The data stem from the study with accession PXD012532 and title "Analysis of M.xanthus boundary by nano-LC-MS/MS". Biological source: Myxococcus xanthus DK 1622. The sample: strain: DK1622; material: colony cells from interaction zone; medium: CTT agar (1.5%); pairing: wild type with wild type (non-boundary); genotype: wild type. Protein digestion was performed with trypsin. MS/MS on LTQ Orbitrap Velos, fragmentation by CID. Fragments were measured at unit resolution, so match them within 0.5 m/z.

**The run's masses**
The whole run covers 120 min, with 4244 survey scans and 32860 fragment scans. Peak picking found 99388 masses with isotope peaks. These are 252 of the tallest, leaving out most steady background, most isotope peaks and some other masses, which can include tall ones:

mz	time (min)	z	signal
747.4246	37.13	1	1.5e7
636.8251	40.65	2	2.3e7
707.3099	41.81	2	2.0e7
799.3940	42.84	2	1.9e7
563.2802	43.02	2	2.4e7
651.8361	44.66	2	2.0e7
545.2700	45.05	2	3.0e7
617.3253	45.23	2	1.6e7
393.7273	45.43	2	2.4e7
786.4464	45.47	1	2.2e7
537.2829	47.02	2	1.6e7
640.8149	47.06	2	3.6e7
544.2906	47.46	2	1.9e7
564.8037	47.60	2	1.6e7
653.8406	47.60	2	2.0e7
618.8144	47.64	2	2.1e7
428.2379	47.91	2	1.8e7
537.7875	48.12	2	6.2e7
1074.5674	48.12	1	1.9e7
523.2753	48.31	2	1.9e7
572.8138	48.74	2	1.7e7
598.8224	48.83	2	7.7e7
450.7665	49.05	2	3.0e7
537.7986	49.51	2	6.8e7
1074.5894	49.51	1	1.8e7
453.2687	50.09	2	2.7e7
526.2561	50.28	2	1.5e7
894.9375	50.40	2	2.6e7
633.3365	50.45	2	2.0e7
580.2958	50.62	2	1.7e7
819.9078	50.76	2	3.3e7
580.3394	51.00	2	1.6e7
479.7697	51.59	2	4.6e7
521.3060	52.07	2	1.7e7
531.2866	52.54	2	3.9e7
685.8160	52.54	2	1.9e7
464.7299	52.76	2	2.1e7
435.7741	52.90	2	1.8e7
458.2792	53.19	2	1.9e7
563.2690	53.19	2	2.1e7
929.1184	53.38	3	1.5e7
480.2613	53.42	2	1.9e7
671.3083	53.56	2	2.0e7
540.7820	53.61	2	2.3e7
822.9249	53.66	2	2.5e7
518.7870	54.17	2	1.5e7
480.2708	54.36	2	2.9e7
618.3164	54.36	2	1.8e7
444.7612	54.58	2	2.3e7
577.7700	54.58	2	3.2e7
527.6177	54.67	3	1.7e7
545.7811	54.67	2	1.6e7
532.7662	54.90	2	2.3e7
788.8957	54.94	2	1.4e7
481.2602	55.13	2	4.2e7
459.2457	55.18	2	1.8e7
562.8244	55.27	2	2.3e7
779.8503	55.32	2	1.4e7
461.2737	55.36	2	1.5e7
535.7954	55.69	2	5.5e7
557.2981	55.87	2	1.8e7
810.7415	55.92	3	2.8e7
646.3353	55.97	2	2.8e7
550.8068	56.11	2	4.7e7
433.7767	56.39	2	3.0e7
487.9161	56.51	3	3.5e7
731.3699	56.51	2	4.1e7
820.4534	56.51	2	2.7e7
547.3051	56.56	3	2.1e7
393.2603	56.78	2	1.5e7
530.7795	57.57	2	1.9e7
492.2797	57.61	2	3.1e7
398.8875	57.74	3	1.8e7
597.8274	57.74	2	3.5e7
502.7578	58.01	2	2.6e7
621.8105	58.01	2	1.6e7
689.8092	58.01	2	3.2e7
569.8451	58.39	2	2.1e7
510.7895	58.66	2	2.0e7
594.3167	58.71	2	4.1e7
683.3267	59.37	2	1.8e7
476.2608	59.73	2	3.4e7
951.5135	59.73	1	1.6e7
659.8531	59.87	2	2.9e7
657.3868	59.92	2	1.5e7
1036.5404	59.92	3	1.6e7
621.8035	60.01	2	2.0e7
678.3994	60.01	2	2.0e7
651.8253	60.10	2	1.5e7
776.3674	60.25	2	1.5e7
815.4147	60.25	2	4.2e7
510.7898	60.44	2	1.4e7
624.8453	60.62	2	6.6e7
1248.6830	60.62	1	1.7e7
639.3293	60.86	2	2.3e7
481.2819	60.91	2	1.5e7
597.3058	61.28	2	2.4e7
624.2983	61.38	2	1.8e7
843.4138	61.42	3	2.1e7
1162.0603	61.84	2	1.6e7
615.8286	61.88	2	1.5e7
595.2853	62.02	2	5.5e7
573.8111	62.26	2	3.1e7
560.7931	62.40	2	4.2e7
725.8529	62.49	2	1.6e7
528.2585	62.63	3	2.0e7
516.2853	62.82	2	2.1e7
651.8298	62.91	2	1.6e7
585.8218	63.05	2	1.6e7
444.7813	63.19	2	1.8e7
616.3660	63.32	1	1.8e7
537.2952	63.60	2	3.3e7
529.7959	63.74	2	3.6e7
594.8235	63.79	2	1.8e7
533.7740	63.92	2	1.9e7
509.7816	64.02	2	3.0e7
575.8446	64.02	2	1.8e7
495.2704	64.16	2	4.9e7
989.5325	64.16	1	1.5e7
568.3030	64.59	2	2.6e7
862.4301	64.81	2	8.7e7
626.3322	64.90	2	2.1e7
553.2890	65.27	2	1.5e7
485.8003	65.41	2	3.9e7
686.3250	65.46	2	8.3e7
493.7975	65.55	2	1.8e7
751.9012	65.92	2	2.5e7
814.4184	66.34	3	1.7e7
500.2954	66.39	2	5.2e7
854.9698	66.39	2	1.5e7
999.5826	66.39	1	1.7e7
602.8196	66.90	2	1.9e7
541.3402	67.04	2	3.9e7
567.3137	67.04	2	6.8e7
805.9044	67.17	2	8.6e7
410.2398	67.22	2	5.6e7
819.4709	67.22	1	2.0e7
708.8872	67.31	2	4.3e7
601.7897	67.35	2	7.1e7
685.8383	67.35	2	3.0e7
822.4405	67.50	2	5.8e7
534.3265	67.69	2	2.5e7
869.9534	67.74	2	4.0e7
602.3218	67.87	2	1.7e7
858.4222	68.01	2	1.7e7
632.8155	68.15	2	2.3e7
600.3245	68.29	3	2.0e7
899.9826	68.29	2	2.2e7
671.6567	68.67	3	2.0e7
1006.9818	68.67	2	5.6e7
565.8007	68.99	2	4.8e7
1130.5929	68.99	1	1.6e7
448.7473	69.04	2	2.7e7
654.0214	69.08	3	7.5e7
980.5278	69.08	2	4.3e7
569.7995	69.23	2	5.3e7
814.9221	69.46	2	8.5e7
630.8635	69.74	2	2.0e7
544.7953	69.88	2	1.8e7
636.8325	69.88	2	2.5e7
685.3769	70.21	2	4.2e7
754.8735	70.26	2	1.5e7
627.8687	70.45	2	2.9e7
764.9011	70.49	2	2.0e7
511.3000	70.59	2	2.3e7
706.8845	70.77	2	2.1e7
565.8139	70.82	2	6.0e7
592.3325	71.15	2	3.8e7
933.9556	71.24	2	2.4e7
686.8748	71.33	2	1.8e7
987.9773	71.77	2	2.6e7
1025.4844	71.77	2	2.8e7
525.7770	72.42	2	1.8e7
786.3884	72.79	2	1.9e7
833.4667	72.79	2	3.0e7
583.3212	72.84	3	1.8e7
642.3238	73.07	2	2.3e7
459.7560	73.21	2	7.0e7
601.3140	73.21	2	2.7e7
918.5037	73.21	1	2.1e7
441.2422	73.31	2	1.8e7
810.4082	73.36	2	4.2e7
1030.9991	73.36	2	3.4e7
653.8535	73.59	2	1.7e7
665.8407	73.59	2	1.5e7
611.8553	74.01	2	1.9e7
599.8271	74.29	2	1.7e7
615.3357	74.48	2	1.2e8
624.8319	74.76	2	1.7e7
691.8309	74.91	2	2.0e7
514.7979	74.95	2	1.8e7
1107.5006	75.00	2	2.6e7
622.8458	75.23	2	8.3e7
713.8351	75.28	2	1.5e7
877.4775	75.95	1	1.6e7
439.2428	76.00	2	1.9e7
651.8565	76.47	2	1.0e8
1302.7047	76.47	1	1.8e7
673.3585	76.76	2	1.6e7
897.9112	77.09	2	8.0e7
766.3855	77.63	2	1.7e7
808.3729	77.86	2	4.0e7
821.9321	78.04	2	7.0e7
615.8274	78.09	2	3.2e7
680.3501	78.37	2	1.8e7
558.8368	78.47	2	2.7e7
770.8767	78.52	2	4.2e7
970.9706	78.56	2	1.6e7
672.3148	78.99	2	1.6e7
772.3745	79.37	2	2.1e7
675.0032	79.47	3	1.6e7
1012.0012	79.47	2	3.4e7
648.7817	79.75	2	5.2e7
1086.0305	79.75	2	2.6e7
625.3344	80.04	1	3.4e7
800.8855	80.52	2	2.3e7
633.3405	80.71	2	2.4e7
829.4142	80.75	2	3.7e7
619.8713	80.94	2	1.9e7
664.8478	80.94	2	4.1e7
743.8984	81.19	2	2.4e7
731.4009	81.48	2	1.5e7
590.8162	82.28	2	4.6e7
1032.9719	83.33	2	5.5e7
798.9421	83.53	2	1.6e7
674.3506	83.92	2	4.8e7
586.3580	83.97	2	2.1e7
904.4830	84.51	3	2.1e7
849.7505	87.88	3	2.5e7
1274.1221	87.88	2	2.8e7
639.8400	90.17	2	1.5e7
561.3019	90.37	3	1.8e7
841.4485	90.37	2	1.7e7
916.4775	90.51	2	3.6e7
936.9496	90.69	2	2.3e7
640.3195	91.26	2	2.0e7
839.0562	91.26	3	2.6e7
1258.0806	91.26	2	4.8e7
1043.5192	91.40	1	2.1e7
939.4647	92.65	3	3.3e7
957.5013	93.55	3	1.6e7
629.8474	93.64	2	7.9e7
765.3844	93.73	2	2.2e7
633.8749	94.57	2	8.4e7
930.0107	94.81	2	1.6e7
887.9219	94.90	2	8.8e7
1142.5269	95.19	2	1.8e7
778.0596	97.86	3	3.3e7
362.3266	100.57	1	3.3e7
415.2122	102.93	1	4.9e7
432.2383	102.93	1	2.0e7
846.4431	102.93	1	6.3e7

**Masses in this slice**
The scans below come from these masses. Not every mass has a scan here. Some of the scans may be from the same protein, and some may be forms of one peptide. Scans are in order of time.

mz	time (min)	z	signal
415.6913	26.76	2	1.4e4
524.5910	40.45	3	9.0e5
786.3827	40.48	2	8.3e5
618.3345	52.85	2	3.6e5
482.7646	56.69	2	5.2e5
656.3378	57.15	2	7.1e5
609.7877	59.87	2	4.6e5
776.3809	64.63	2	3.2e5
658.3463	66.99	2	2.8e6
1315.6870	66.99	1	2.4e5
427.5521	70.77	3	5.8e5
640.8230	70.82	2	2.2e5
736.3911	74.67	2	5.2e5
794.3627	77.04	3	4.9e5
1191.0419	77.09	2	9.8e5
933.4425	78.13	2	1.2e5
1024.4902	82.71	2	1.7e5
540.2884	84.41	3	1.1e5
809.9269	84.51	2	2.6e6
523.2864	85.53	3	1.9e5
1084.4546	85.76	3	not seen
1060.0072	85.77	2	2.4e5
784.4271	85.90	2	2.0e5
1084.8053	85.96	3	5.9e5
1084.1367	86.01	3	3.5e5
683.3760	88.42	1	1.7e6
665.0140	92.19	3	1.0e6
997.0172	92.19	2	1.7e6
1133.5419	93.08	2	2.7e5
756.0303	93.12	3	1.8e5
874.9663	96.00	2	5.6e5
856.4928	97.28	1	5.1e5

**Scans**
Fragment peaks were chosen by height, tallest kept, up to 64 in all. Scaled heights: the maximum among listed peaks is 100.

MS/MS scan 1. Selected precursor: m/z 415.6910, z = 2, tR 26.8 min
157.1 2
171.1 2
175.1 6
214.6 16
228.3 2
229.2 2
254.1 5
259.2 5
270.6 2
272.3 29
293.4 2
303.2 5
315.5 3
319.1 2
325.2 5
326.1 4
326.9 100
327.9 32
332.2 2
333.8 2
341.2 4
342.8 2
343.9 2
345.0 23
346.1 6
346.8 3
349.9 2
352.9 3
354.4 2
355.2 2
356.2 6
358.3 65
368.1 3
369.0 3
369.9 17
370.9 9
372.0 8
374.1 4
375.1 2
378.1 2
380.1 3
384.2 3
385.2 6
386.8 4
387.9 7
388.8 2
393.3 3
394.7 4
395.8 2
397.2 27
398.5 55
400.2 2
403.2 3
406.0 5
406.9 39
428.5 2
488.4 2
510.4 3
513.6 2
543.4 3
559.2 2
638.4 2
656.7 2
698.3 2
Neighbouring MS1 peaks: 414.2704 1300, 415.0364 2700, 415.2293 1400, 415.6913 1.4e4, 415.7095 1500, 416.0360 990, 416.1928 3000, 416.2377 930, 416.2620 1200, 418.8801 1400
Rank 1: DGDDRPR
Estimated probability: 0.95
Source protein: Peptidyl-prolyl cis-trans isomerase (MXAN_3764, Q1D5X7)
What each peak is: 175.1 [y1]; 543.4 [y4]; 358.3 [y6 2+]; 403.2 [b4]; 559.2 [b5]; 157.1 [y1-H2O]; 272.3 [y2 or y4 2+]; 406.9 [prec-H2O 2+]

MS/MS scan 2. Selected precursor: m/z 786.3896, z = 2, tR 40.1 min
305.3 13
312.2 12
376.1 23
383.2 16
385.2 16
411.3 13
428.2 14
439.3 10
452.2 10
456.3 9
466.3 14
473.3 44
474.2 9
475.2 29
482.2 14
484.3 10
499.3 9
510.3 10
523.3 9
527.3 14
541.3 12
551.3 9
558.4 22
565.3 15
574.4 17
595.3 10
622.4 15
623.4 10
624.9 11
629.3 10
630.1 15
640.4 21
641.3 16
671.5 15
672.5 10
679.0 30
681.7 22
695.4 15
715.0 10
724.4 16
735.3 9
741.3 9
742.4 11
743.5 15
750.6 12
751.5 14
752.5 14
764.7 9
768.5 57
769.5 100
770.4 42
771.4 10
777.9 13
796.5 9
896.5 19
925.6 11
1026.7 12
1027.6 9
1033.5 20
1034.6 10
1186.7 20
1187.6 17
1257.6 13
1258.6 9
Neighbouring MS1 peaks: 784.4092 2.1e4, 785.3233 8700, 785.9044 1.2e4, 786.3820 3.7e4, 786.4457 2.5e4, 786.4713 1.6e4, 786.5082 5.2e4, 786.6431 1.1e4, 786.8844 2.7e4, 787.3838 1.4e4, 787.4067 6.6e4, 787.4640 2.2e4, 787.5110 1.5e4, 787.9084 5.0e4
Rank 1: SQVAC(cam)TETHGNLVR
Estimated probability: 0.99
Source protein: Lipoprotein (MXAN_6658, Q1CXU8)
What each peak is: 558.4 [y5]; 695.4 [y6]; 796.5 [y7]; 925.6 [y8]; 1026.7 [y9]; 1186.7 [y10]; 1257.6 [y11]; 679.0 [y12 2+]; 484.3 [y4-NH3]; 541.3 [y5-NH3]; 629.3 [b6-H2O]; 630.1 [b6-NH3]; 1027.6 [y9 iso1]; 1187.6 [y10 iso1]; 1258.6 [y11 iso1]

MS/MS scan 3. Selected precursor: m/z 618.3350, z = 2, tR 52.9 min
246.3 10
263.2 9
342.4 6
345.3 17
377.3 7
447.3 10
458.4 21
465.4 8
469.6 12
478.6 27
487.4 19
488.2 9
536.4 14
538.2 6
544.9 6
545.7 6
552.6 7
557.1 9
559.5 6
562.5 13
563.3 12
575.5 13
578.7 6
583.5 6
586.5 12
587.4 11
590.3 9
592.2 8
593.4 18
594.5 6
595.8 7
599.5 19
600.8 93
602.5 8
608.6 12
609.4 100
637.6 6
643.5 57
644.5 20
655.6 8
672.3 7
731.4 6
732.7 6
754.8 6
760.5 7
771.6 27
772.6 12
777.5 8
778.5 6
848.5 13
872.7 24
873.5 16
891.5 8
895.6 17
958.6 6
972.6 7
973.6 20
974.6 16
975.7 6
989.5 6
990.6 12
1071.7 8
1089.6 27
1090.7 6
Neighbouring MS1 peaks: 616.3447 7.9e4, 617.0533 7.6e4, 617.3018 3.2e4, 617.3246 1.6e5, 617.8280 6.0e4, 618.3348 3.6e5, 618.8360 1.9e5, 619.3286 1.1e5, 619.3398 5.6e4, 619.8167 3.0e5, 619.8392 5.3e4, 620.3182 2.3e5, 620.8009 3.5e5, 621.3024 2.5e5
Rank 1: FDTTQGQIVVK
Estimated probability: 0.99
Source protein: Peptidyl-prolyl cis-trans isomerase (MXAN_3764, Q1D5X7)
What each peak is: 246.3 [y2]; 345.3 [y3]; 458.4 [y4]; 586.5 [y5]; 643.5 [y6]; 771.6 [y7]; 872.7 [y8]; 973.6 [y9]; 487.4 [y9 2+]; 544.9 [y10 2+]; 263.2 [b2]; 465.4 [b4]; 593.4 [b5]; 891.5 [b8]; 990.6 [b9]; 1089.6 [b10]; 447.3 [b4-H2O]; 760.5 [b7-H2O]; 972.6 [b9-H2O]; 1071.7 [b10-H2O or y10-NH3]; 609.4 [prec-H2O 2+]; 594.5 [b5 iso1]; 644.5 [y6 iso1]; 772.6 [y7 iso1]; 974.6 [y9 iso1]; 1090.7 [b10 iso1]

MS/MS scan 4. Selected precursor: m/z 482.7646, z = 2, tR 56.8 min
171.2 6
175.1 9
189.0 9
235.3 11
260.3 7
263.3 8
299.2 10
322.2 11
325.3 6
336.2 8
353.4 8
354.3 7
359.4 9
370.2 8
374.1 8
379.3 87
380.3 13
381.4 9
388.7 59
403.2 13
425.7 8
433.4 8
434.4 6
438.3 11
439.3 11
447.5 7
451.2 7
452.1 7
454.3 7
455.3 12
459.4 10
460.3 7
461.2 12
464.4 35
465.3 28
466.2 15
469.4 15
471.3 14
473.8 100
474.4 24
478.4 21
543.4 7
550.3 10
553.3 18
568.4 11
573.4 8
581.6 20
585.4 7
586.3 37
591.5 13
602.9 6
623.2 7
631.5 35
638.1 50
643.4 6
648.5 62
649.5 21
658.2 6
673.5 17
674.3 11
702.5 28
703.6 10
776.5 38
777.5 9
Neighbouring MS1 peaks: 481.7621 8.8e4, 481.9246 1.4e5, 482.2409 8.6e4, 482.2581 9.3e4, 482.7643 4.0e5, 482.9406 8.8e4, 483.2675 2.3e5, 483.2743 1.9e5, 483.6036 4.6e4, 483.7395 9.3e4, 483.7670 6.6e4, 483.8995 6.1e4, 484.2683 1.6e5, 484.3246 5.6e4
Rank 1: STQGLVGFR
Estimated probability: 0.99
Source protein: Lipoprotein (MXAN_6658, Q1CXU8)
What each peak is: 175.1 [y1]; 322.2 [y2]; 379.3 [y3]; 478.4 [y4]; 591.5 [y5]; 648.5 [y6]; 776.5 [y7]; 388.7 [y7 2+]; 189.0 [b2]; 586.3 [b6]; 643.4 [b7]; 573.4 [y5-H2O]; 631.5 [y6-NH3]; 171.2 [b2-H2O]; 299.2 [b3-H2O]; 469.4 [b5-H2O]; 568.4 [b6-H2O]; 473.8 [prec-H2O 2+]; 380.3 [y3 iso1]; 649.5 [y6 iso1]; 777.5 [y7 iso1]

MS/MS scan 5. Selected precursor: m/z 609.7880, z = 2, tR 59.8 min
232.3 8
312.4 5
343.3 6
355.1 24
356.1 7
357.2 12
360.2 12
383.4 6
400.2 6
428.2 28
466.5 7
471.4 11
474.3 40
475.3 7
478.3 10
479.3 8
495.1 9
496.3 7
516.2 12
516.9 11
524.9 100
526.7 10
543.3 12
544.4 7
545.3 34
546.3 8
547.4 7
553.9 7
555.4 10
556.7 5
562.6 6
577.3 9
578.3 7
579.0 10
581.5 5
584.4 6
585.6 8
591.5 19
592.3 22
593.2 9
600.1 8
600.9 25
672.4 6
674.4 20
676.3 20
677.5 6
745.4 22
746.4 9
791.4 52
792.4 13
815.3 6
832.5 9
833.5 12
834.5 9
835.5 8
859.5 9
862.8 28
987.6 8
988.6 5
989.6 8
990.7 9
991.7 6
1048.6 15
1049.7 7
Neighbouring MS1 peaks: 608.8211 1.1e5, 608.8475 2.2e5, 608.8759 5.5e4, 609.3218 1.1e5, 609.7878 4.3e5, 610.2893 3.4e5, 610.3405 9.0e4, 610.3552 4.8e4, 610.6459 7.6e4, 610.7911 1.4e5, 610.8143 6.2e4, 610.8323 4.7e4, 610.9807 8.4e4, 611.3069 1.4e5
Rank 1: AVWADMANQGR
Estimated probability: 0.99
Source protein: Lipoprotein (MXAN_6658, Q1CXU8)
What each peak is: 232.3 [y2]; 360.2 [y3]; 474.3 [y4]; 545.3 [y5]; 676.3 [y6]; 791.4 [y7]; 1048.6 [y9]; 524.9 [y9 2+]; 357.2 [b3]; 428.2 [b4]; 543.3 [b5]; 674.4 [b6]; 745.4 [b7]; 859.5 [b8]; 987.6 [b9]; 400.2 [a4]; 600.9 [prec-H2O 2+]; 475.3 [y4 iso1]; 546.3 [y5 iso1]; 746.4 [b7 iso1]; 792.4 [y7 iso1]; 988.6 [b9 iso1]; 1049.7 [y9 iso1]

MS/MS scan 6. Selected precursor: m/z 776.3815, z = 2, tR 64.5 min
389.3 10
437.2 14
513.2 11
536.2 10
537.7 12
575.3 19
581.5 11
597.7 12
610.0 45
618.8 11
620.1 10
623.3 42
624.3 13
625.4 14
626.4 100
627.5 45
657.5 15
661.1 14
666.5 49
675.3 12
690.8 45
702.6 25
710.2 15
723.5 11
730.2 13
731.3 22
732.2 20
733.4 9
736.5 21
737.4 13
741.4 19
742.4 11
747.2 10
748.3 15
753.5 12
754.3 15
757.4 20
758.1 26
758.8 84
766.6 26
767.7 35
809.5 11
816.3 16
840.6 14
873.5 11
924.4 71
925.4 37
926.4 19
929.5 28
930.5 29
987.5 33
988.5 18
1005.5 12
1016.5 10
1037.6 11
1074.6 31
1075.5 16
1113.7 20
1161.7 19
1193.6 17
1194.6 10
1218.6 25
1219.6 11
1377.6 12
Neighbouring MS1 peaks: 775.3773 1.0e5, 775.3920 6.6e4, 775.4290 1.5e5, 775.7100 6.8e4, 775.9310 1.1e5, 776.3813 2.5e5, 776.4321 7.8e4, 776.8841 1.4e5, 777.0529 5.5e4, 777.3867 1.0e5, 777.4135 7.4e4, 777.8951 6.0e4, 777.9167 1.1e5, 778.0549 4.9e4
Rank 1: GYLGSSGGHLSFVDR
Estimated probability: 0.99
Source protein: Lipoprotein (MXAN_6658, Q1CXU8)
What each peak is: 389.3 [y3]; 536.2 [y4]; 623.3 [y5]; 736.5 [y6]; 873.5 [y7]; 930.5 [y8]; 987.5 [y9]; 1074.6 [y10]; 1161.7 [y11]; 581.5 [y11 2+]; 1218.6 [y12]; 610.0 [y12 2+]; 666.5 [y13 2+]; 816.3 [b9]; 929.5 [b10]; 1016.5 [b11]; 1377.6 [b14]; 767.7 [prec-H2O 2+]; 624.3 [y5 iso1]; 737.4 [y6 iso1]; 988.5 [y9 iso1]; 1075.5 [y10 iso1]; 1219.6 [y12 iso1]

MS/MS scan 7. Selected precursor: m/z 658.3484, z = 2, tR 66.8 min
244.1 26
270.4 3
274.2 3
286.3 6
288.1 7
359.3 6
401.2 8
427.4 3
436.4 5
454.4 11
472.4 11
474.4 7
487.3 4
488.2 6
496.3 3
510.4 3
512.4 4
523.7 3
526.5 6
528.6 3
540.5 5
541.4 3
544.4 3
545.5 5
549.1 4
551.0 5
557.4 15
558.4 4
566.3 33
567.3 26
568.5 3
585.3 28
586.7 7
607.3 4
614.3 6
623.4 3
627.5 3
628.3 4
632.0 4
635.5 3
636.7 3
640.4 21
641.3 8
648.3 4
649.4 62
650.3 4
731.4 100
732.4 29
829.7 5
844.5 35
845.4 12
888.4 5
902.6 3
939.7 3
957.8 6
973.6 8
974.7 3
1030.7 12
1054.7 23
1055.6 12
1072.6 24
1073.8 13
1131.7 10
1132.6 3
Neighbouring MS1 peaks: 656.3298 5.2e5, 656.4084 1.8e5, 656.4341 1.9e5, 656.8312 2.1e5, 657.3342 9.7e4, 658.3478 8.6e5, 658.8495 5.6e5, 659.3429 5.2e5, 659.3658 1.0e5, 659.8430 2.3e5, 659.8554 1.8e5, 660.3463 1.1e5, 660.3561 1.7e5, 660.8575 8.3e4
Rank 1: LATGELPFQDPK
Estimated probability: 0.99
Source protein: Peptidyl-prolyl cis-trans isomerase (MXAN_3764, Q1D5X7)
What each peak is: 244.1 [y2]; 359.3 [y3]; 487.3 [y4]; 731.4 [y6]; 844.5 [y7]; 973.6 [y8]; 1030.7 [y9]; 1131.7 [y10]; 566.3 [y10 2+]; 286.3 [b3]; 472.4 [b5]; 585.3 [b6]; 829.7 [b8]; 957.8 [b9]; 1072.6 [b10]; 454.4 [b5-H2O]; 1054.7 [b10-H2O]; 557.4 [a6 or y10-H2O 2+]; 649.4 [prec-H2O 2+]; 732.4 [y6 iso1]; 845.4 [y7 iso1]; 974.7 [y8 iso1]; 1073.8 [b10 iso1]; 1132.6 [y10 iso1]

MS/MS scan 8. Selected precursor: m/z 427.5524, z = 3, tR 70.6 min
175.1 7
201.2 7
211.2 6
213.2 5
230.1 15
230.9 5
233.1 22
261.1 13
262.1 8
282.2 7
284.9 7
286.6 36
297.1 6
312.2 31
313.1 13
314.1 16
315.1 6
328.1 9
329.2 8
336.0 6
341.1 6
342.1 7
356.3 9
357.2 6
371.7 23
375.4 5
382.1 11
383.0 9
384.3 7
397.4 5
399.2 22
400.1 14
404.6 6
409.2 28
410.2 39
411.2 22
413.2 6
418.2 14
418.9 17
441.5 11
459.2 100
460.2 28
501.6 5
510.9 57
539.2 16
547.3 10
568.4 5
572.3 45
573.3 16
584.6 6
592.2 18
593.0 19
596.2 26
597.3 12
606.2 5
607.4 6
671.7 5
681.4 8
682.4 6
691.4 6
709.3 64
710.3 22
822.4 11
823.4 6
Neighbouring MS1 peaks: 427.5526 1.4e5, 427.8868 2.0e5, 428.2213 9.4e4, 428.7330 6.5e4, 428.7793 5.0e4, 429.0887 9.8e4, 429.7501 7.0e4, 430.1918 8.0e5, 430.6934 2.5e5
Rank 1: PYYDGIIFHR
Estimated probability: 0.99
Source protein: Peptidyl-prolyl cis-trans isomerase (MXAN_3764, Q1D5X7)
What each peak is: 175.1 [y1]; 312.2 [y2]; 459.2 [y3]; 572.3 [y4]; 371.7 [y6 2+]; 510.9 [y8 2+]; 592.2 [y9 2+]; 261.1 [b2]; 539.2 [b4]; 596.2 [b5]; 709.3 [b6]; 822.4 [b7]; 233.1 [a2]; 286.6 [y7 3+ or y4 2+]; 460.2 [y3 iso1]; 573.3 [y4 iso1]; 597.3 [b5 iso1]; 710.3 [b6 iso1]; 823.4 [b7 iso1]

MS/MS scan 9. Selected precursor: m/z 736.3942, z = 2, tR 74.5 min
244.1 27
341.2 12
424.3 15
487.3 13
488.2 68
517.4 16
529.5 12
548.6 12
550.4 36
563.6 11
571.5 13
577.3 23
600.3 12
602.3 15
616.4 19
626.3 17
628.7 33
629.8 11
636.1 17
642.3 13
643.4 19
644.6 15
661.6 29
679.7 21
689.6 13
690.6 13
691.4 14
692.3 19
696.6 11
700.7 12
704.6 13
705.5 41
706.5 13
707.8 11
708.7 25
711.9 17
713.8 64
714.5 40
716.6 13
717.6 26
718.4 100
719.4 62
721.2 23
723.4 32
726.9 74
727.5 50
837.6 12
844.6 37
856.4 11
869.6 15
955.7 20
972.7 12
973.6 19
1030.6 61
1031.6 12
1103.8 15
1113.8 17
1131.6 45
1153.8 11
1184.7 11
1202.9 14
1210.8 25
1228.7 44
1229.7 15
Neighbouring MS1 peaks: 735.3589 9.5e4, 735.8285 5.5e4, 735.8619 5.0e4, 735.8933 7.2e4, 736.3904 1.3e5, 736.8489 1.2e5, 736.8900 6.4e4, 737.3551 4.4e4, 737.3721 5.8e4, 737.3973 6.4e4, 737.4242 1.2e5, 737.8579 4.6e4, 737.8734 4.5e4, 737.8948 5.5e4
Relative to scan 7, the neutral mass is about 156.09 Da heavier. The peaks in common include scan 7's y2, y4, y7, y8, y9 and y10. Moved by the same mass: that scan's b10 to 1228.7 (b12 here).
Rank 1: VGLATGELPFQDPK
Estimated probability: 0.99
Source protein: Peptidyl-prolyl cis-trans isomerase (MXAN_3764, Q1D5X7)
What each peak is: 244.1 [y2]; 487.3 [y4]; 844.6 [y7]; 973.6 [y8]; 1030.6 [y9]; 1131.6 [y10]; 1228.7 [b12]; 616.4 [y5-H2O]; 1184.7 [y11-H2O]; 424.3 [b5-H2O]; 723.4 [b8-H2O]; 341.2 [b4 or y3-H2O]; 727.5 [prec-H2O 2+]; 1031.6 [y9 iso1]; 1229.7 [b12 iso1]

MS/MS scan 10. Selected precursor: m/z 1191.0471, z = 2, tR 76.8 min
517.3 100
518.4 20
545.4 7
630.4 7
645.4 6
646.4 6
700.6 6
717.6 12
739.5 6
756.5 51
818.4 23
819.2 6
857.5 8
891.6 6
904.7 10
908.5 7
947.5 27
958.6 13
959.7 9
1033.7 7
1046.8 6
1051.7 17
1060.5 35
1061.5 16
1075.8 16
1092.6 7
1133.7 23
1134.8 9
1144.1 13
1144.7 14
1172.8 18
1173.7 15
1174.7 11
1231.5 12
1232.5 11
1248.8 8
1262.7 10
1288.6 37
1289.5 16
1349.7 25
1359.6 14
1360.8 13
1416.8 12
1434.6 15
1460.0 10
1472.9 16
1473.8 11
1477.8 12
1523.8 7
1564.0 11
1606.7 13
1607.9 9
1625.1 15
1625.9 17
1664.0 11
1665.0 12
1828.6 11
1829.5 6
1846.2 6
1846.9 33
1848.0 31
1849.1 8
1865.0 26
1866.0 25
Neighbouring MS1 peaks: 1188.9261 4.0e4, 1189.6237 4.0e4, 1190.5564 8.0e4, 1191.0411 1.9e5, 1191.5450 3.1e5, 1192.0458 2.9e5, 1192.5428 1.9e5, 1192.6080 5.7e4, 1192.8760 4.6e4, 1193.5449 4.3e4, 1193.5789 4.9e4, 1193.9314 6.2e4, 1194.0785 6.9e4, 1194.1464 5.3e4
Rank 1: FNPSSGQWQSESVETSIPGMGR
Estimated probability: 0.99
Source protein: Lipoprotein (MXAN_6658, Q1CXU8)
What each peak is: 517.3 [y5]; 630.4 [y6]; 717.6 [y7]; 818.4 [y8]; 947.5 [y9]; 1046.8 [y10]; 1133.7 [y11]; 1262.7 [y12]; 1349.7 [y13]; 1477.8 [y14]; 739.5 [y14 2+]; 1664.0 [y15]; 1060.5 [y20 2+]; 904.7 [b8]; 1248.8 [b11]; 1434.6 [b13]; 1865.0 [b17]; 1051.7 [y20-H2O 2+]; 1231.5 [b11-NH3]; 1416.8 [b13-H2O]; 1846.9 [b17-H2O]; 518.4 [y5 iso1]; 819.2 [y8 iso1]; 1134.8 [y11 iso1]; 1232.5 [b11-NH3 iso1]; 1665.0 [y15 iso1]; 1848.0 [b17-H2O iso1]; 1866.0 [b17 iso1]

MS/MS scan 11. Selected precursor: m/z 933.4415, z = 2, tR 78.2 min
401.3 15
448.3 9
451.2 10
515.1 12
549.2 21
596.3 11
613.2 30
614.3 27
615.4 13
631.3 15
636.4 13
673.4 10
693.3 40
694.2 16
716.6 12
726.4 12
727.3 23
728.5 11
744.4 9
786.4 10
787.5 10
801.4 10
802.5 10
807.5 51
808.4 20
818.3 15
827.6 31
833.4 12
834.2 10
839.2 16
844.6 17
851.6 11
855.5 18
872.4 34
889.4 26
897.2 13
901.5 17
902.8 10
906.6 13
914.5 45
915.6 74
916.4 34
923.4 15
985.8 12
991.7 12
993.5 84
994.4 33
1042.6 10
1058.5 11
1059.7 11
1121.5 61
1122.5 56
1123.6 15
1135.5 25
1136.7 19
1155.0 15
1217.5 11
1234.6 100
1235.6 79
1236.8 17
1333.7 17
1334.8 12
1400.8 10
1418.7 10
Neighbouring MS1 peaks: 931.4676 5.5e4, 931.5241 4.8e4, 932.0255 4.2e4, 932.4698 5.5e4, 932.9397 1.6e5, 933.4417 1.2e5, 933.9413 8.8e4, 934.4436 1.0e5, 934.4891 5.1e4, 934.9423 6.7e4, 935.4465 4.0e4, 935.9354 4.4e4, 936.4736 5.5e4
Rank 1: MGGANTVLQWNGSTWSR picked at isotope +1
Estimated probability: 0.95
Lower-ranked matches: MGGANTVLQWN(deam)GSTWSR (confidence 0.05)
The 1 Da shift has two readings: isotope or deamidation.
Source protein: Lipoprotein (MXAN_6658, Q1CXU8)
What each peak is, assuming the first: 448.3 [y3]; 549.2 [y4]; 636.4 [y5]; 693.3 [y6]; 807.5 [y7]; 993.5 [y8]; 1121.5 [y9]; 1234.6 [y10]; 1333.7 [y11]; 631.3 [b7]; 744.4 [b8]; 872.4 [b9]; 1058.5 [b10]; 515.1 [b6-NH3]; 613.2 [b7-H2O]; 726.4 [b8-H2O]; 727.3 [b8-NH3]; 855.5 [b9-NH3]; 694.2 [y6 iso1]; 808.4 [y7 iso1]; 994.4 [y8 iso1]; 1235.6 [y10 iso1]; 1334.8 [y11 iso1]

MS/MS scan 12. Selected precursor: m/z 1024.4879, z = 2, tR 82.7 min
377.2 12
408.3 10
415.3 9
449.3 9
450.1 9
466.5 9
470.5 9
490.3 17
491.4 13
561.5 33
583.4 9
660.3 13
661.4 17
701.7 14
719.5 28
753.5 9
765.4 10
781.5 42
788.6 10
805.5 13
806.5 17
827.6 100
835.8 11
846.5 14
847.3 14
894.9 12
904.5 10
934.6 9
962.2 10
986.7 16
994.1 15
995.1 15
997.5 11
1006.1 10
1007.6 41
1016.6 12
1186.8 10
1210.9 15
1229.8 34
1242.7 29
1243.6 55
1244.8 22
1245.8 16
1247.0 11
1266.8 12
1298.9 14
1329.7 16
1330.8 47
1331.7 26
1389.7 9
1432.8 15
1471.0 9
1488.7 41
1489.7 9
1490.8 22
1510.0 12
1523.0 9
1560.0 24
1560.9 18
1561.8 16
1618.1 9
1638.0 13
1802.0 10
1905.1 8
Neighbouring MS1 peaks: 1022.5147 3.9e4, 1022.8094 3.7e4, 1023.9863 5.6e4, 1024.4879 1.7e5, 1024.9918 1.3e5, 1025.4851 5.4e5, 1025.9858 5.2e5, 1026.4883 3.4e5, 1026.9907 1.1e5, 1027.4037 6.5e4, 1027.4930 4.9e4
Rank 1: FNDIAGTSPADLWVAGDNGK
Estimated probability: 0.70
Source protein: Lipoprotein (MXAN_6658, Q1CXU8), if the peptide is right
What each peak is: 660.3 [y7]; 846.5 [y8]; 1242.7 [y12]; 1329.7 [y13]; 377.2 [b3]; 719.5 [b7]; 806.5 [b8]; 415.3 [y4-H2O]; 827.6 [y17-H2O 2+]; 788.6 [b8-H2O]; 490.3 [y5 or b4]; 561.5 [y6 or b5]

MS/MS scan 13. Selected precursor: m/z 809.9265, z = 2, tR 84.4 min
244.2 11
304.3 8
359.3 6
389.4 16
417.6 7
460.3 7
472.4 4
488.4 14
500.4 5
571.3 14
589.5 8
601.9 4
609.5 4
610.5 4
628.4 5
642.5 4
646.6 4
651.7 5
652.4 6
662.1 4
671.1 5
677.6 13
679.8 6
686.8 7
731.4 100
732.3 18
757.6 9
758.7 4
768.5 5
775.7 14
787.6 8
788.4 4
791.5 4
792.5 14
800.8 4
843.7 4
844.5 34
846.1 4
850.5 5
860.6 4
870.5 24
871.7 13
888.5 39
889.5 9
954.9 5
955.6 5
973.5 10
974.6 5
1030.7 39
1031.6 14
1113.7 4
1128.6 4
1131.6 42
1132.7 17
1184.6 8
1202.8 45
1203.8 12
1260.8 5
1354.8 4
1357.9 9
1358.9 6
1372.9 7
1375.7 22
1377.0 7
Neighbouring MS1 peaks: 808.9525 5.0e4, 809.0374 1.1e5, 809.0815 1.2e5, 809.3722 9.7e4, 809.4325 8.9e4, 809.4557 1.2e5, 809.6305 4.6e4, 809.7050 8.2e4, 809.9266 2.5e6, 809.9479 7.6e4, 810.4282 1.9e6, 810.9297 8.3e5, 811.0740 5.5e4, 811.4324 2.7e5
Against scan 9, this peptide measures about 147.06 Da heavier. The peaks in common include that scan's y2, y7, y8, y9 and y10. Shifted by that mass: scan 9's b12 to 1375.7 (b13 here).
Rank 1: FVGLATGELPFQDPK
Estimated probability: 0.99
Source protein: Peptidyl-prolyl cis-trans isomerase (MXAN_3764, Q1D5X7)
What each peak is: 244.2 [y2]; 359.3 [y3]; 731.4 [y6]; 844.5 [y7]; 973.5 [y8]; 1030.7 [y9]; 1131.6 [y10]; 1202.8 [y11]; 601.9 [y11 2+]; 686.8 [y13 2+]; 304.3 [b3]; 488.4 [b5]; 589.5 [b6]; 888.5 [b9]; 1260.8 [b12]; 1375.7 [b13]; 955.6 [y8-H2O]; 1113.7 [y10-H2O]; 1184.6 [y11-H2O]; 1354.8 [y13-H2O]; 571.3 [b6-H2O]; 628.4 [b7-H2O]; 870.5 [b9-H2O]; 389.4 [a4]; 460.3 [a5]; 732.3 [y6 iso1]; 871.7 [b9-H2O iso1]; 889.5 [b9 iso1]; 974.6 [y8 iso1]; 1031.6 [y9 iso1]; 1132.7 [y10 iso1]; 1203.8 [y11 iso1]

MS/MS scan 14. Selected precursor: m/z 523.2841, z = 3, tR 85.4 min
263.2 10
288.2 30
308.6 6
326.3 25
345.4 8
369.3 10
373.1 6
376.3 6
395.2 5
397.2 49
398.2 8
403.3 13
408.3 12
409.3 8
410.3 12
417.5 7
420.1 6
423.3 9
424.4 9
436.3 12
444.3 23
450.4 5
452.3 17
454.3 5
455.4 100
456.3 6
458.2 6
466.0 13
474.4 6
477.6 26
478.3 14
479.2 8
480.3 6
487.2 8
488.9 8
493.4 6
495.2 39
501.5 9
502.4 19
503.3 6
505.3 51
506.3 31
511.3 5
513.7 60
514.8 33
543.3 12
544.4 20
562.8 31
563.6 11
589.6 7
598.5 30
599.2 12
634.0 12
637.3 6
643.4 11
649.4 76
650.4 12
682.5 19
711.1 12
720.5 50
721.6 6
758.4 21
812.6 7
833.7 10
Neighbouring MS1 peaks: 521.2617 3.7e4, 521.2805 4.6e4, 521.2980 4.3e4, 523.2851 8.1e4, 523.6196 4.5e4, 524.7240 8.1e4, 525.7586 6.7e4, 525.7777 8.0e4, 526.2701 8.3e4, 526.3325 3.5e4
Rank 1: FGPAAVAPLFDIHGR
Estimated probability: 0.99
Source protein: Lipoprotein (MXAN_6658, Q1CXU8)
What each peak is: 369.3 [y3]; 513.7 [y9 2+]; 562.8 [y10 2+]; 598.5 [y11 2+]; 634.0 [y12 2+]; 682.5 [y13 2+]; 455.4 [y13 3+]; 711.1 [y14 2+]; 373.1 [b4]; 444.3 [b5]; 543.3 [b6]

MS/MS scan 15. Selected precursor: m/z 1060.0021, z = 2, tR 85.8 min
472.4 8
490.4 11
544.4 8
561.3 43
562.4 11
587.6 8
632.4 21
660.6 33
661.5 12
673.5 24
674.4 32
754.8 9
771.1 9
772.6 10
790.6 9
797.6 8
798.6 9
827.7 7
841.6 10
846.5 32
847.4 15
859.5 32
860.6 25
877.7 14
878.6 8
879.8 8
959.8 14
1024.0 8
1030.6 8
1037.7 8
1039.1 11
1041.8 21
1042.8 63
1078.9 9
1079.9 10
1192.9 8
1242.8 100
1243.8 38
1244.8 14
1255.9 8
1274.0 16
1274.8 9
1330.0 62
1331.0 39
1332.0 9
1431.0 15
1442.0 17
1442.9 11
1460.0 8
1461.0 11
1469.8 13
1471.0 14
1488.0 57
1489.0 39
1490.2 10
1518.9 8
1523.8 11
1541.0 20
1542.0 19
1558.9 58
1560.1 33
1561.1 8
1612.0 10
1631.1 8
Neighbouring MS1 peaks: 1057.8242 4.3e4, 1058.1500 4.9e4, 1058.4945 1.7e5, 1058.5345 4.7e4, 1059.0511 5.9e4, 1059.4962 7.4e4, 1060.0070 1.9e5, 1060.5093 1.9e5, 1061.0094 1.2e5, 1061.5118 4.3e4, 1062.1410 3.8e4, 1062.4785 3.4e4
Rank 1: AFNDIAGTSPADLWVAGDNGK
Estimated probability: 0.99
Source protein: Lipoprotein (MXAN_6658, Q1CXU8)
What each peak is: 490.4 [y5]; 660.6 [y7]; 846.5 [y8]; 959.8 [y9]; 1242.8 [y12]; 1330.0 [y13]; 1431.0 [y14]; 1488.0 [y15]; 1558.9 [y16]; 632.4 [b6]; 790.6 [b8]; 877.7 [b9]; 1274.0 [b13]; 1460.0 [b14]; 472.4 [y5-H2O]; 1469.8 [y15-H2O]; 827.7 [y17-H2O 2+]; 772.6 [b8-H2O]; 859.5 [b9-H2O]; 1255.9 [b13-H2O]; 1612.0 [b16-H2O]; 561.3 [y6 or b5]; 1541.0 [b15-H2O or y16-H2O]; 847.4 [y8 iso1]; 878.6 [b9 iso1]; 1243.8 [y12 iso1]; 1274.8 [b13 iso1]; 1331.0 [y13 iso1]; 1489.0 [y15 iso1]; 1560.1 [y16 iso1]

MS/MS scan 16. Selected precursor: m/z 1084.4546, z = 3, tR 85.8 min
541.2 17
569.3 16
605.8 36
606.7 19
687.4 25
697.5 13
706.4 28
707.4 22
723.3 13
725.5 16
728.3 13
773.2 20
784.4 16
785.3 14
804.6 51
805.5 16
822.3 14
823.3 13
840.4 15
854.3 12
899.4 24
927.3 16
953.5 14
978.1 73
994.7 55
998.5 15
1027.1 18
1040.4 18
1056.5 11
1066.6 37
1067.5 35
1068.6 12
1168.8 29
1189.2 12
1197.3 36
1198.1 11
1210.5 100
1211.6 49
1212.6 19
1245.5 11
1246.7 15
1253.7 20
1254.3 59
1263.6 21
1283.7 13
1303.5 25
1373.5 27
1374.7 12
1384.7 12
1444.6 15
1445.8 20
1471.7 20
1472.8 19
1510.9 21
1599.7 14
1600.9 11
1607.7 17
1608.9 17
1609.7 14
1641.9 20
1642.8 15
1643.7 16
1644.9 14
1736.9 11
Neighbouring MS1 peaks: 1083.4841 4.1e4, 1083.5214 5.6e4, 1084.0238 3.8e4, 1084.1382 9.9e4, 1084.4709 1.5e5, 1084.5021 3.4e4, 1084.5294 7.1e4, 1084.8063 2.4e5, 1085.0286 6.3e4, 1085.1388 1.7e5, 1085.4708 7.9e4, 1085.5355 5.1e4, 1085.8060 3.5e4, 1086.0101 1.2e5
Rank 1: AC(cam)GGNGEVLC(cam)NMPLAVYAYPDVDQDGHGDR picked at isotope +1
Estimated probability: 0.25
Lower-ranked matches: AC(cam)GGNGEVLC(cam)NMPLAVYAYPDVDQ(deam)DGHGDR (confidence 0.05)
Source protein: Lipoprotein (MXAN_6658, Q1CXU8), if the peptide is right
What each peak is, assuming the first: 541.2 [y5]; 784.4 [y7]; 899.4 [y8]; 998.5 [y9]; 1210.5 [y11]; 605.8 [y11 2+]; 1373.5 [y12]; 687.4 [y12 2+]; 1444.6 [y13]; 1607.7 [y14]; 804.6 [y14 2+]; 854.3 [y15 2+]; 994.7 [y18 2+]; 1197.3 [y21 2+]; 1253.7 [y22 2+]; 1303.5 [y23 2+]; 1263.6 [b12]; 773.2 [b15 2+]; 822.3 [b16 2+]; 728.3 [b8-NH3]; 840.4 [b9-H2O]; 1245.5 [b12-H2O]; 1211.6 [y11 iso1]; 1374.7 [y12 iso1]; 1608.9 [y14 iso1]

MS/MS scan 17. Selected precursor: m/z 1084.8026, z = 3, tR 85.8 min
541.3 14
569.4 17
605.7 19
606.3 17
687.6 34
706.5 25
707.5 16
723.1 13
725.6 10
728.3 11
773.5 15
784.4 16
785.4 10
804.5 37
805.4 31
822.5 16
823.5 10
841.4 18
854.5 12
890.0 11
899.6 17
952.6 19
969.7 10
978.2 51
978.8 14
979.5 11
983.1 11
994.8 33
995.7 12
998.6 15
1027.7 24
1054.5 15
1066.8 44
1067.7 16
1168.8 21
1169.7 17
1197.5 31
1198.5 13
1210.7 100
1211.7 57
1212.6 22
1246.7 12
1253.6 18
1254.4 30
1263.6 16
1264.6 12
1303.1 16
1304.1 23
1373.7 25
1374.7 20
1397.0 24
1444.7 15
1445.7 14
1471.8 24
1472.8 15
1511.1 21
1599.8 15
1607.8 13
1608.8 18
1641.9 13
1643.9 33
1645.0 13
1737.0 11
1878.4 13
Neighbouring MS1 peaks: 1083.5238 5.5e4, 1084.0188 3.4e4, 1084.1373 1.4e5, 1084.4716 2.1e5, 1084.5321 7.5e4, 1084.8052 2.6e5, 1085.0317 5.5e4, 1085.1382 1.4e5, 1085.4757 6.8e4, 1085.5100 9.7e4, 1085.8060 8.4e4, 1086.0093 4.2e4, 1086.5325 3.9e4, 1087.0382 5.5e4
Rank 1: AC(cam)GGN(deam)GEVLC(cam)NMPLAVYAYPDVDQDGHGDR picked at isotope +1
Estimated probability: 0.65
Lower-ranked matches: AC(cam)GGNGEVLC(cam)NMPLAVYAYPDVDQ(deam)DGHGDR picked at isotope +1 (confidence 0.10); AC(cam)GGNGEVLC(cam)NMPLAVYAYPDVDQDGHGDR picked at isotope +2 (confidence 0.10)
The 1 Da shift has two readings: isotope or deamidation.
Source protein: Lipoprotein (MXAN_6658, Q1CXU8)
What each peak is, assuming the first: 541.3 [y5]; 784.4 [y7]; 899.6 [y8]; 998.6 [y9]; 1210.7 [y11]; 605.7 [y11 2+]; 1373.7 [y12]; 687.6 [y12 2+]; 723.1 [y13 2+]; 1607.8 [y14]; 804.5 [y14 2+]; 994.8 [y18 2+]; 1197.5 [y21 2+]; 1253.6 [y22 2+]; 1303.1 [y23 2+]; 969.7 [y26 3+]; 1511.1 [y28 2+]; 773.5 [b15 2+]; 728.3 [b8-H2O]; 841.4 [b9-H2O]; 785.4 [y7 iso1]; 1211.7 [y11 iso1]; 1374.7 [y12 iso1]

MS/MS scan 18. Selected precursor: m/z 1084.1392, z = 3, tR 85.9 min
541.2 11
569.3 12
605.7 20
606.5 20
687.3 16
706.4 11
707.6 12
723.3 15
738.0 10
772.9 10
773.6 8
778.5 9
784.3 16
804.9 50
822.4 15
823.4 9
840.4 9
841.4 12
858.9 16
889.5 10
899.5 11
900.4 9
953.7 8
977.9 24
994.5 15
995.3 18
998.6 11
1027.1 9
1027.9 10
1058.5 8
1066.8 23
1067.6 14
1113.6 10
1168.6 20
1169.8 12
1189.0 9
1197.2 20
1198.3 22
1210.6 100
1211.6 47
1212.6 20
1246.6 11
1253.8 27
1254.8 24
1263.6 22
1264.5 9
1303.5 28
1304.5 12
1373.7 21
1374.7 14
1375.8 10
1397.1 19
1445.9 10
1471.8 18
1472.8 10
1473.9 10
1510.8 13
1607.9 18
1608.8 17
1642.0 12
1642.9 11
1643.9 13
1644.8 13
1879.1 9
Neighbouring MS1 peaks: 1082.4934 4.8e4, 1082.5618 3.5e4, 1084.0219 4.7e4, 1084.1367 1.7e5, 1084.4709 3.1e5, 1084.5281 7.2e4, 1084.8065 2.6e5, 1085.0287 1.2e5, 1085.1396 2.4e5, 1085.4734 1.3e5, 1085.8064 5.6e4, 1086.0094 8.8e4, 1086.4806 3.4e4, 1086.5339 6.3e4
Rank 1: AC(cam)GGNGEVLC(cam)NMPLAVYAYPDVDQDGHGDR
Estimated probability: 0.90
Source protein: Lipoprotein (MXAN_6658, Q1CXU8)
What each peak is: 541.2 [y5]; 784.3 [y7]; 899.5 [y8]; 998.6 [y9]; 1113.6 [y10]; 1210.6 [y11]; 1373.7 [y12]; 687.3 [y12 2+]; 889.5 [y16 2+]; 994.5 [y18 2+]; 1197.2 [y21 2+]; 1253.8 [y22 2+]; 1303.5 [y23 2+]; 1263.6 [b12]; 772.9 [b15 2+]; 1643.9 [b16]; 822.4 [b16 2+]; 840.4 [b9-H2O]; 841.4 [b9-NH3]; 1211.6 [y11 iso1]; 1264.5 [b12 iso1]; 1374.7 [y12 iso1]; 1644.8 [b16 iso1]

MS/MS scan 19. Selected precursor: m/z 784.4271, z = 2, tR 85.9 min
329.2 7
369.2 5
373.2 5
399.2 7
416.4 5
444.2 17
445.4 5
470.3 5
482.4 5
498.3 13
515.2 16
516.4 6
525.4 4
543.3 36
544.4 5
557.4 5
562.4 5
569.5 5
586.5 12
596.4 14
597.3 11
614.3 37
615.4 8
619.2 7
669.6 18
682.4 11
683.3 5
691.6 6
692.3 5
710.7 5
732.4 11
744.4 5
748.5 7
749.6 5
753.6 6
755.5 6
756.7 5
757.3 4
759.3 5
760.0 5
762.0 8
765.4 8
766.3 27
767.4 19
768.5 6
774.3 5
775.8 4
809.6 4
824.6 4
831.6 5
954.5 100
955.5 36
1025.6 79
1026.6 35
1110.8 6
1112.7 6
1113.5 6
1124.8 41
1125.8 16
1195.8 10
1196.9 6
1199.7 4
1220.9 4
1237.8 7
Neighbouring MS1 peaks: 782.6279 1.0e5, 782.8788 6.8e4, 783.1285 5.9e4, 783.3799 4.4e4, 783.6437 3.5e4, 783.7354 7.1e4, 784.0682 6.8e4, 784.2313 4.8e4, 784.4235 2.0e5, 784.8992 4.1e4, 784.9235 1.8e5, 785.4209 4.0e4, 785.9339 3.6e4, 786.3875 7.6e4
Same neutral mass as scan 14, at another charge and at about the same time. Recurring here: scan 14's b4, b5, b6, y3 and y13 2+.
Rank 1: FGPAAVAPLFDIHGR
Estimated probability: 0.99
Source protein: Lipoprotein (MXAN_6658, Q1CXU8)
What each peak is: 369.2 [y3]; 482.4 [y4]; 597.3 [y5]; 744.4 [y6]; 954.5 [y8]; 1025.6 [y9]; 1124.8 [y10]; 1195.8 [y11]; 682.4 [y13 2+]; 373.2 [b4]; 444.2 [b5]; 543.3 [b6]; 614.3 [b7]; 824.6 [b9]; 1199.7 [b12]; 596.4 [b7-H2O]; 515.2 [a6]; 544.4 [b6 iso1]; 615.4 [b7 iso1]; 955.5 [y8 iso1]; 1026.6 [y9 iso1]; 1125.8 [y10 iso1]; 1196.9 [y11 iso1]

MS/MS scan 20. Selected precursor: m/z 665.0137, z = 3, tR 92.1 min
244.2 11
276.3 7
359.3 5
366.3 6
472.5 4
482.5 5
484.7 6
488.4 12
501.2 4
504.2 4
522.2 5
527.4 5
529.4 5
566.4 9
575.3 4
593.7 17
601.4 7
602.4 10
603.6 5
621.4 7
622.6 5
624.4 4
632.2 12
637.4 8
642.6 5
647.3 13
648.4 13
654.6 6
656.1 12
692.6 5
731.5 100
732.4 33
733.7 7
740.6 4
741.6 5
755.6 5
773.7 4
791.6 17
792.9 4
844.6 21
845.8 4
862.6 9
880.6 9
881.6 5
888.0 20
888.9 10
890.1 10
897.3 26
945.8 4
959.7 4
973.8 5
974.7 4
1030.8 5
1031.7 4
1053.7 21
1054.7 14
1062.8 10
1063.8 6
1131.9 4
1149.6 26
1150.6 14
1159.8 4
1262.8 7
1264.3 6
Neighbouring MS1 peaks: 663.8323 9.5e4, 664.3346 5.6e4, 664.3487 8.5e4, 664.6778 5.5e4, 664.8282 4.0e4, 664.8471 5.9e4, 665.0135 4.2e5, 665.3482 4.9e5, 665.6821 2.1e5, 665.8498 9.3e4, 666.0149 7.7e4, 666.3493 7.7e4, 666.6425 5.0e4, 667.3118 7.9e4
Relative to scan 13, this peptide measures about 374.18 Da heavier. Shared peaks include that scan's y2, y3, y6 and y9. Moved by the same mass: scan 13's b5 to 862.6 (b9 here), b9 to 1262.8 (b13 here).
Rank 1: TVSSFVGLATGELPFQDPK
Estimated probability: 0.99
Source protein: Peptidyl-prolyl cis-trans isomerase (MXAN_3764, Q1D5X7)
What each peak is: 244.2 [y2]; 359.3 [y3]; 731.5 [y6]; 366.3 [y6 2+]; 1030.8 [y9]; 897.3 [y17 2+]; 522.2 [b5]; 621.4 [b6]; 791.6 [b8]; 862.6 [b9]; 482.5 [b10 2+]; 1149.6 [b12]; 575.3 [b12 2+]; 1262.8 [b13]; 632.2 [b13 2+]; 888.0 [y17-H2O 2+]; 566.4 [y10 2+ or b12-H2O 2+]; 844.6 [y7 or y16-H2O 2+]; 732.4 [y6 iso1]; 1031.7 [y9 iso1]; 1150.6 [b12 iso1]

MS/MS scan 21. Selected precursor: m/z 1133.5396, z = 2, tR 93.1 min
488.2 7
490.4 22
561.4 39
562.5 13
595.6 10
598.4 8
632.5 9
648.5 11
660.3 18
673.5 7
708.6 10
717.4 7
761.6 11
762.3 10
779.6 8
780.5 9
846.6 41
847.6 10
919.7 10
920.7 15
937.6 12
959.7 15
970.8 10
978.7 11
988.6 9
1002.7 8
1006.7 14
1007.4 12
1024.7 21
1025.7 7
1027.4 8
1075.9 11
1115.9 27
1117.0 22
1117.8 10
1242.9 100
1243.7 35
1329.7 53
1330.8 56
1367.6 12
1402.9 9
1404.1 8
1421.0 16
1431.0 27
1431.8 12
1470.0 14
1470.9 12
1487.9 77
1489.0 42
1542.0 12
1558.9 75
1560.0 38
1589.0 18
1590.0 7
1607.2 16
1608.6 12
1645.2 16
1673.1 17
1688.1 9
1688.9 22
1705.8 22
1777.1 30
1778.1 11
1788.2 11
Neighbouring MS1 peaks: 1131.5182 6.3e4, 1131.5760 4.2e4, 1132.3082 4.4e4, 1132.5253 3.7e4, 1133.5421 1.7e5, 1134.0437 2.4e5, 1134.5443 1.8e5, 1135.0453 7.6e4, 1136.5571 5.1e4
Against scan 15, the neutral mass is about 147.08 Da heavier. Shared peaks include that scan's y7, y8, y9, y12, y13, y14, y15 and y16. Moved by the same mass: that scan's b6 to 779.6 (b7 here), b8 to 937.6 (b9 here), b9 to 1024.7 (b10 here), b13 to 1421.0 (b14 here).
Rank 1: FAFNDIAGTSPADLWVAGDNGK
Estimated probability: 0.99
Source protein: Lipoprotein (MXAN_6658, Q1CXU8)
What each peak is: 490.4 [y5]; 561.4 [y6]; 660.3 [y7]; 846.6 [y8]; 959.7 [y9]; 1242.9 [y12]; 1329.7 [y13]; 1431.0 [y14]; 1487.9 [y15]; 1558.9 [y16]; 595.6 [b5]; 708.6 [b6]; 779.6 [b7]; 937.6 [b9]; 1024.7 [b10]; 1421.0 [b14]; 1705.8 [b16]; 1777.1 [b17]; 761.6 [b7-H2O]; 919.7 [b9-H2O]; 920.7 [b9-NH3]; 1006.7 [b10-H2O]; 1402.9 [b14-H2O]; 1589.0 [b15-H2O]; 1688.1 [b16-H2O]; 1688.9 [b16-NH3]; 562.5 [y6 iso1]; 847.6 [y8 iso1]; 1025.7 [b10 iso1]; 1330.8 [y13 iso1]; 1404.1 [b14-H2O iso1]; 1431.8 [y14 iso1]; 1489.0 [y15 iso1]; 1560.0 [y16 iso1]; 1778.1 [b17 iso1]

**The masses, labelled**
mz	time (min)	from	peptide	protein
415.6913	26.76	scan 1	DGDDRPR	Peptidyl-prolyl cis-trans isomerase (Q1D5X7)
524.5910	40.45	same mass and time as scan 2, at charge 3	SQVAC(cam)TETHGNLVR	Lipoprotein (Q1CXU8)
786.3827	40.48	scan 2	SQVAC(cam)TETHGNLVR	Lipoprotein (Q1CXU8)
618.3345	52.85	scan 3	FDTTQGQIVVK	Peptidyl-prolyl cis-trans isomerase (Q1D5X7)
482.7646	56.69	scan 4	STQGLVGFR	Lipoprotein (Q1CXU8)
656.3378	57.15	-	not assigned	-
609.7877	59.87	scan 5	AVWADMANQGR	Lipoprotein (Q1CXU8)
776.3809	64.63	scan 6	GYLGSSGGHLSFVDR	Lipoprotein (Q1CXU8)
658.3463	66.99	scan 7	LATGELPFQDPK	Peptidyl-prolyl cis-trans isomerase (Q1D5X7)
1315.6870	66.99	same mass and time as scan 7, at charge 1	LATGELPFQDPK	Peptidyl-prolyl cis-trans isomerase (Q1D5X7)
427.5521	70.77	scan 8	PYYDGIIFHR	Peptidyl-prolyl cis-trans isomerase (Q1D5X7)
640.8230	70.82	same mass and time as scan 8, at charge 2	PYYDGIIFHR	Peptidyl-prolyl cis-trans isomerase (Q1D5X7)
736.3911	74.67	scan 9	VGLATGELPFQDPK	Peptidyl-prolyl cis-trans isomerase (Q1D5X7)
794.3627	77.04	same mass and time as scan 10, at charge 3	FNPSSGQWQSESVETSIPGMGR	Lipoprotein (Q1CXU8)
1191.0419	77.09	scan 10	FNPSSGQWQSESVETSIPGMGR	Lipoprotein (Q1CXU8)
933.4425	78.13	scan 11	MGGANTVLQWNGSTWSR picked at isotope +1	Lipoprotein (Q1CXU8)
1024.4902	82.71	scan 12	FNDIAGTSPADLWVAGDNGK (uncertain)	Lipoprotein (Q1CXU8), if the peptide is right
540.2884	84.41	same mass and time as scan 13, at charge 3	FVGLATGELPFQDPK	Peptidyl-prolyl cis-trans isomerase (Q1D5X7)
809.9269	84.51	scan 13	FVGLATGELPFQDPK	Peptidyl-prolyl cis-trans isomerase (Q1D5X7)
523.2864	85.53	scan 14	FGPAAVAPLFDIHGR	Lipoprotein (Q1CXU8)
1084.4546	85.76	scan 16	AC(cam)GGNGEVLC(cam)NMPLAVYAYPDVDQDGHGDR picked at isotope +1 (only a guess)	Lipoprotein (Q1CXU8), if the peptide is right
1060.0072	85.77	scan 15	AFNDIAGTSPADLWVAGDNGK	Lipoprotein (Q1CXU8)
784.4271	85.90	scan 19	FGPAAVAPLFDIHGR	Lipoprotein (Q1CXU8)
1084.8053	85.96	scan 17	AC(cam)GGN(deam)GEVLC(cam)NMPLAVYAYPDVDQDGHGDR picked at isotope +1 (uncertain)	Lipoprotein (Q1CXU8)
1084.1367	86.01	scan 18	AC(cam)GGNGEVLC(cam)NMPLAVYAYPDVDQDGHGDR	Lipoprotein (Q1CXU8)
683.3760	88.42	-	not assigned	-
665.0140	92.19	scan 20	TVSSFVGLATGELPFQDPK	Peptidyl-prolyl cis-trans isomerase (Q1D5X7)
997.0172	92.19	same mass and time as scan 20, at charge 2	TVSSFVGLATGELPFQDPK	Peptidyl-prolyl cis-trans isomerase (Q1D5X7)
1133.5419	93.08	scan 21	FAFNDIAGTSPADLWVAGDNGK	Lipoprotein (Q1CXU8)
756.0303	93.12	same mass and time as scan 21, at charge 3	FAFNDIAGTSPADLWVAGDNGK	Lipoprotein (Q1CXU8)
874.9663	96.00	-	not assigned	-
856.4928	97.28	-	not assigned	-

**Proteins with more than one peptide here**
- Scans 1, 3, 7, 8, 9, 13 and 20: 7 peptides of Peptidyl-prolyl cis-trans isomerase (MXAN_3764, Q1D5X7). These scans cover residues 32-42, 51-69, 77-86 and 177-183 of its 198 residues.
- Scans 2, 4, 5, 6, 10, 11, 14, 15, 17, 18, 19 and 21: 10 peptides of Lipoprotein (MXAN_6658, Q1CXU8). These scans cover residues 187-216, 435-483, 519-533, 556-577, 596-612 and 660-681 of its 687 residues. Scans 12 and 16 may belong here too.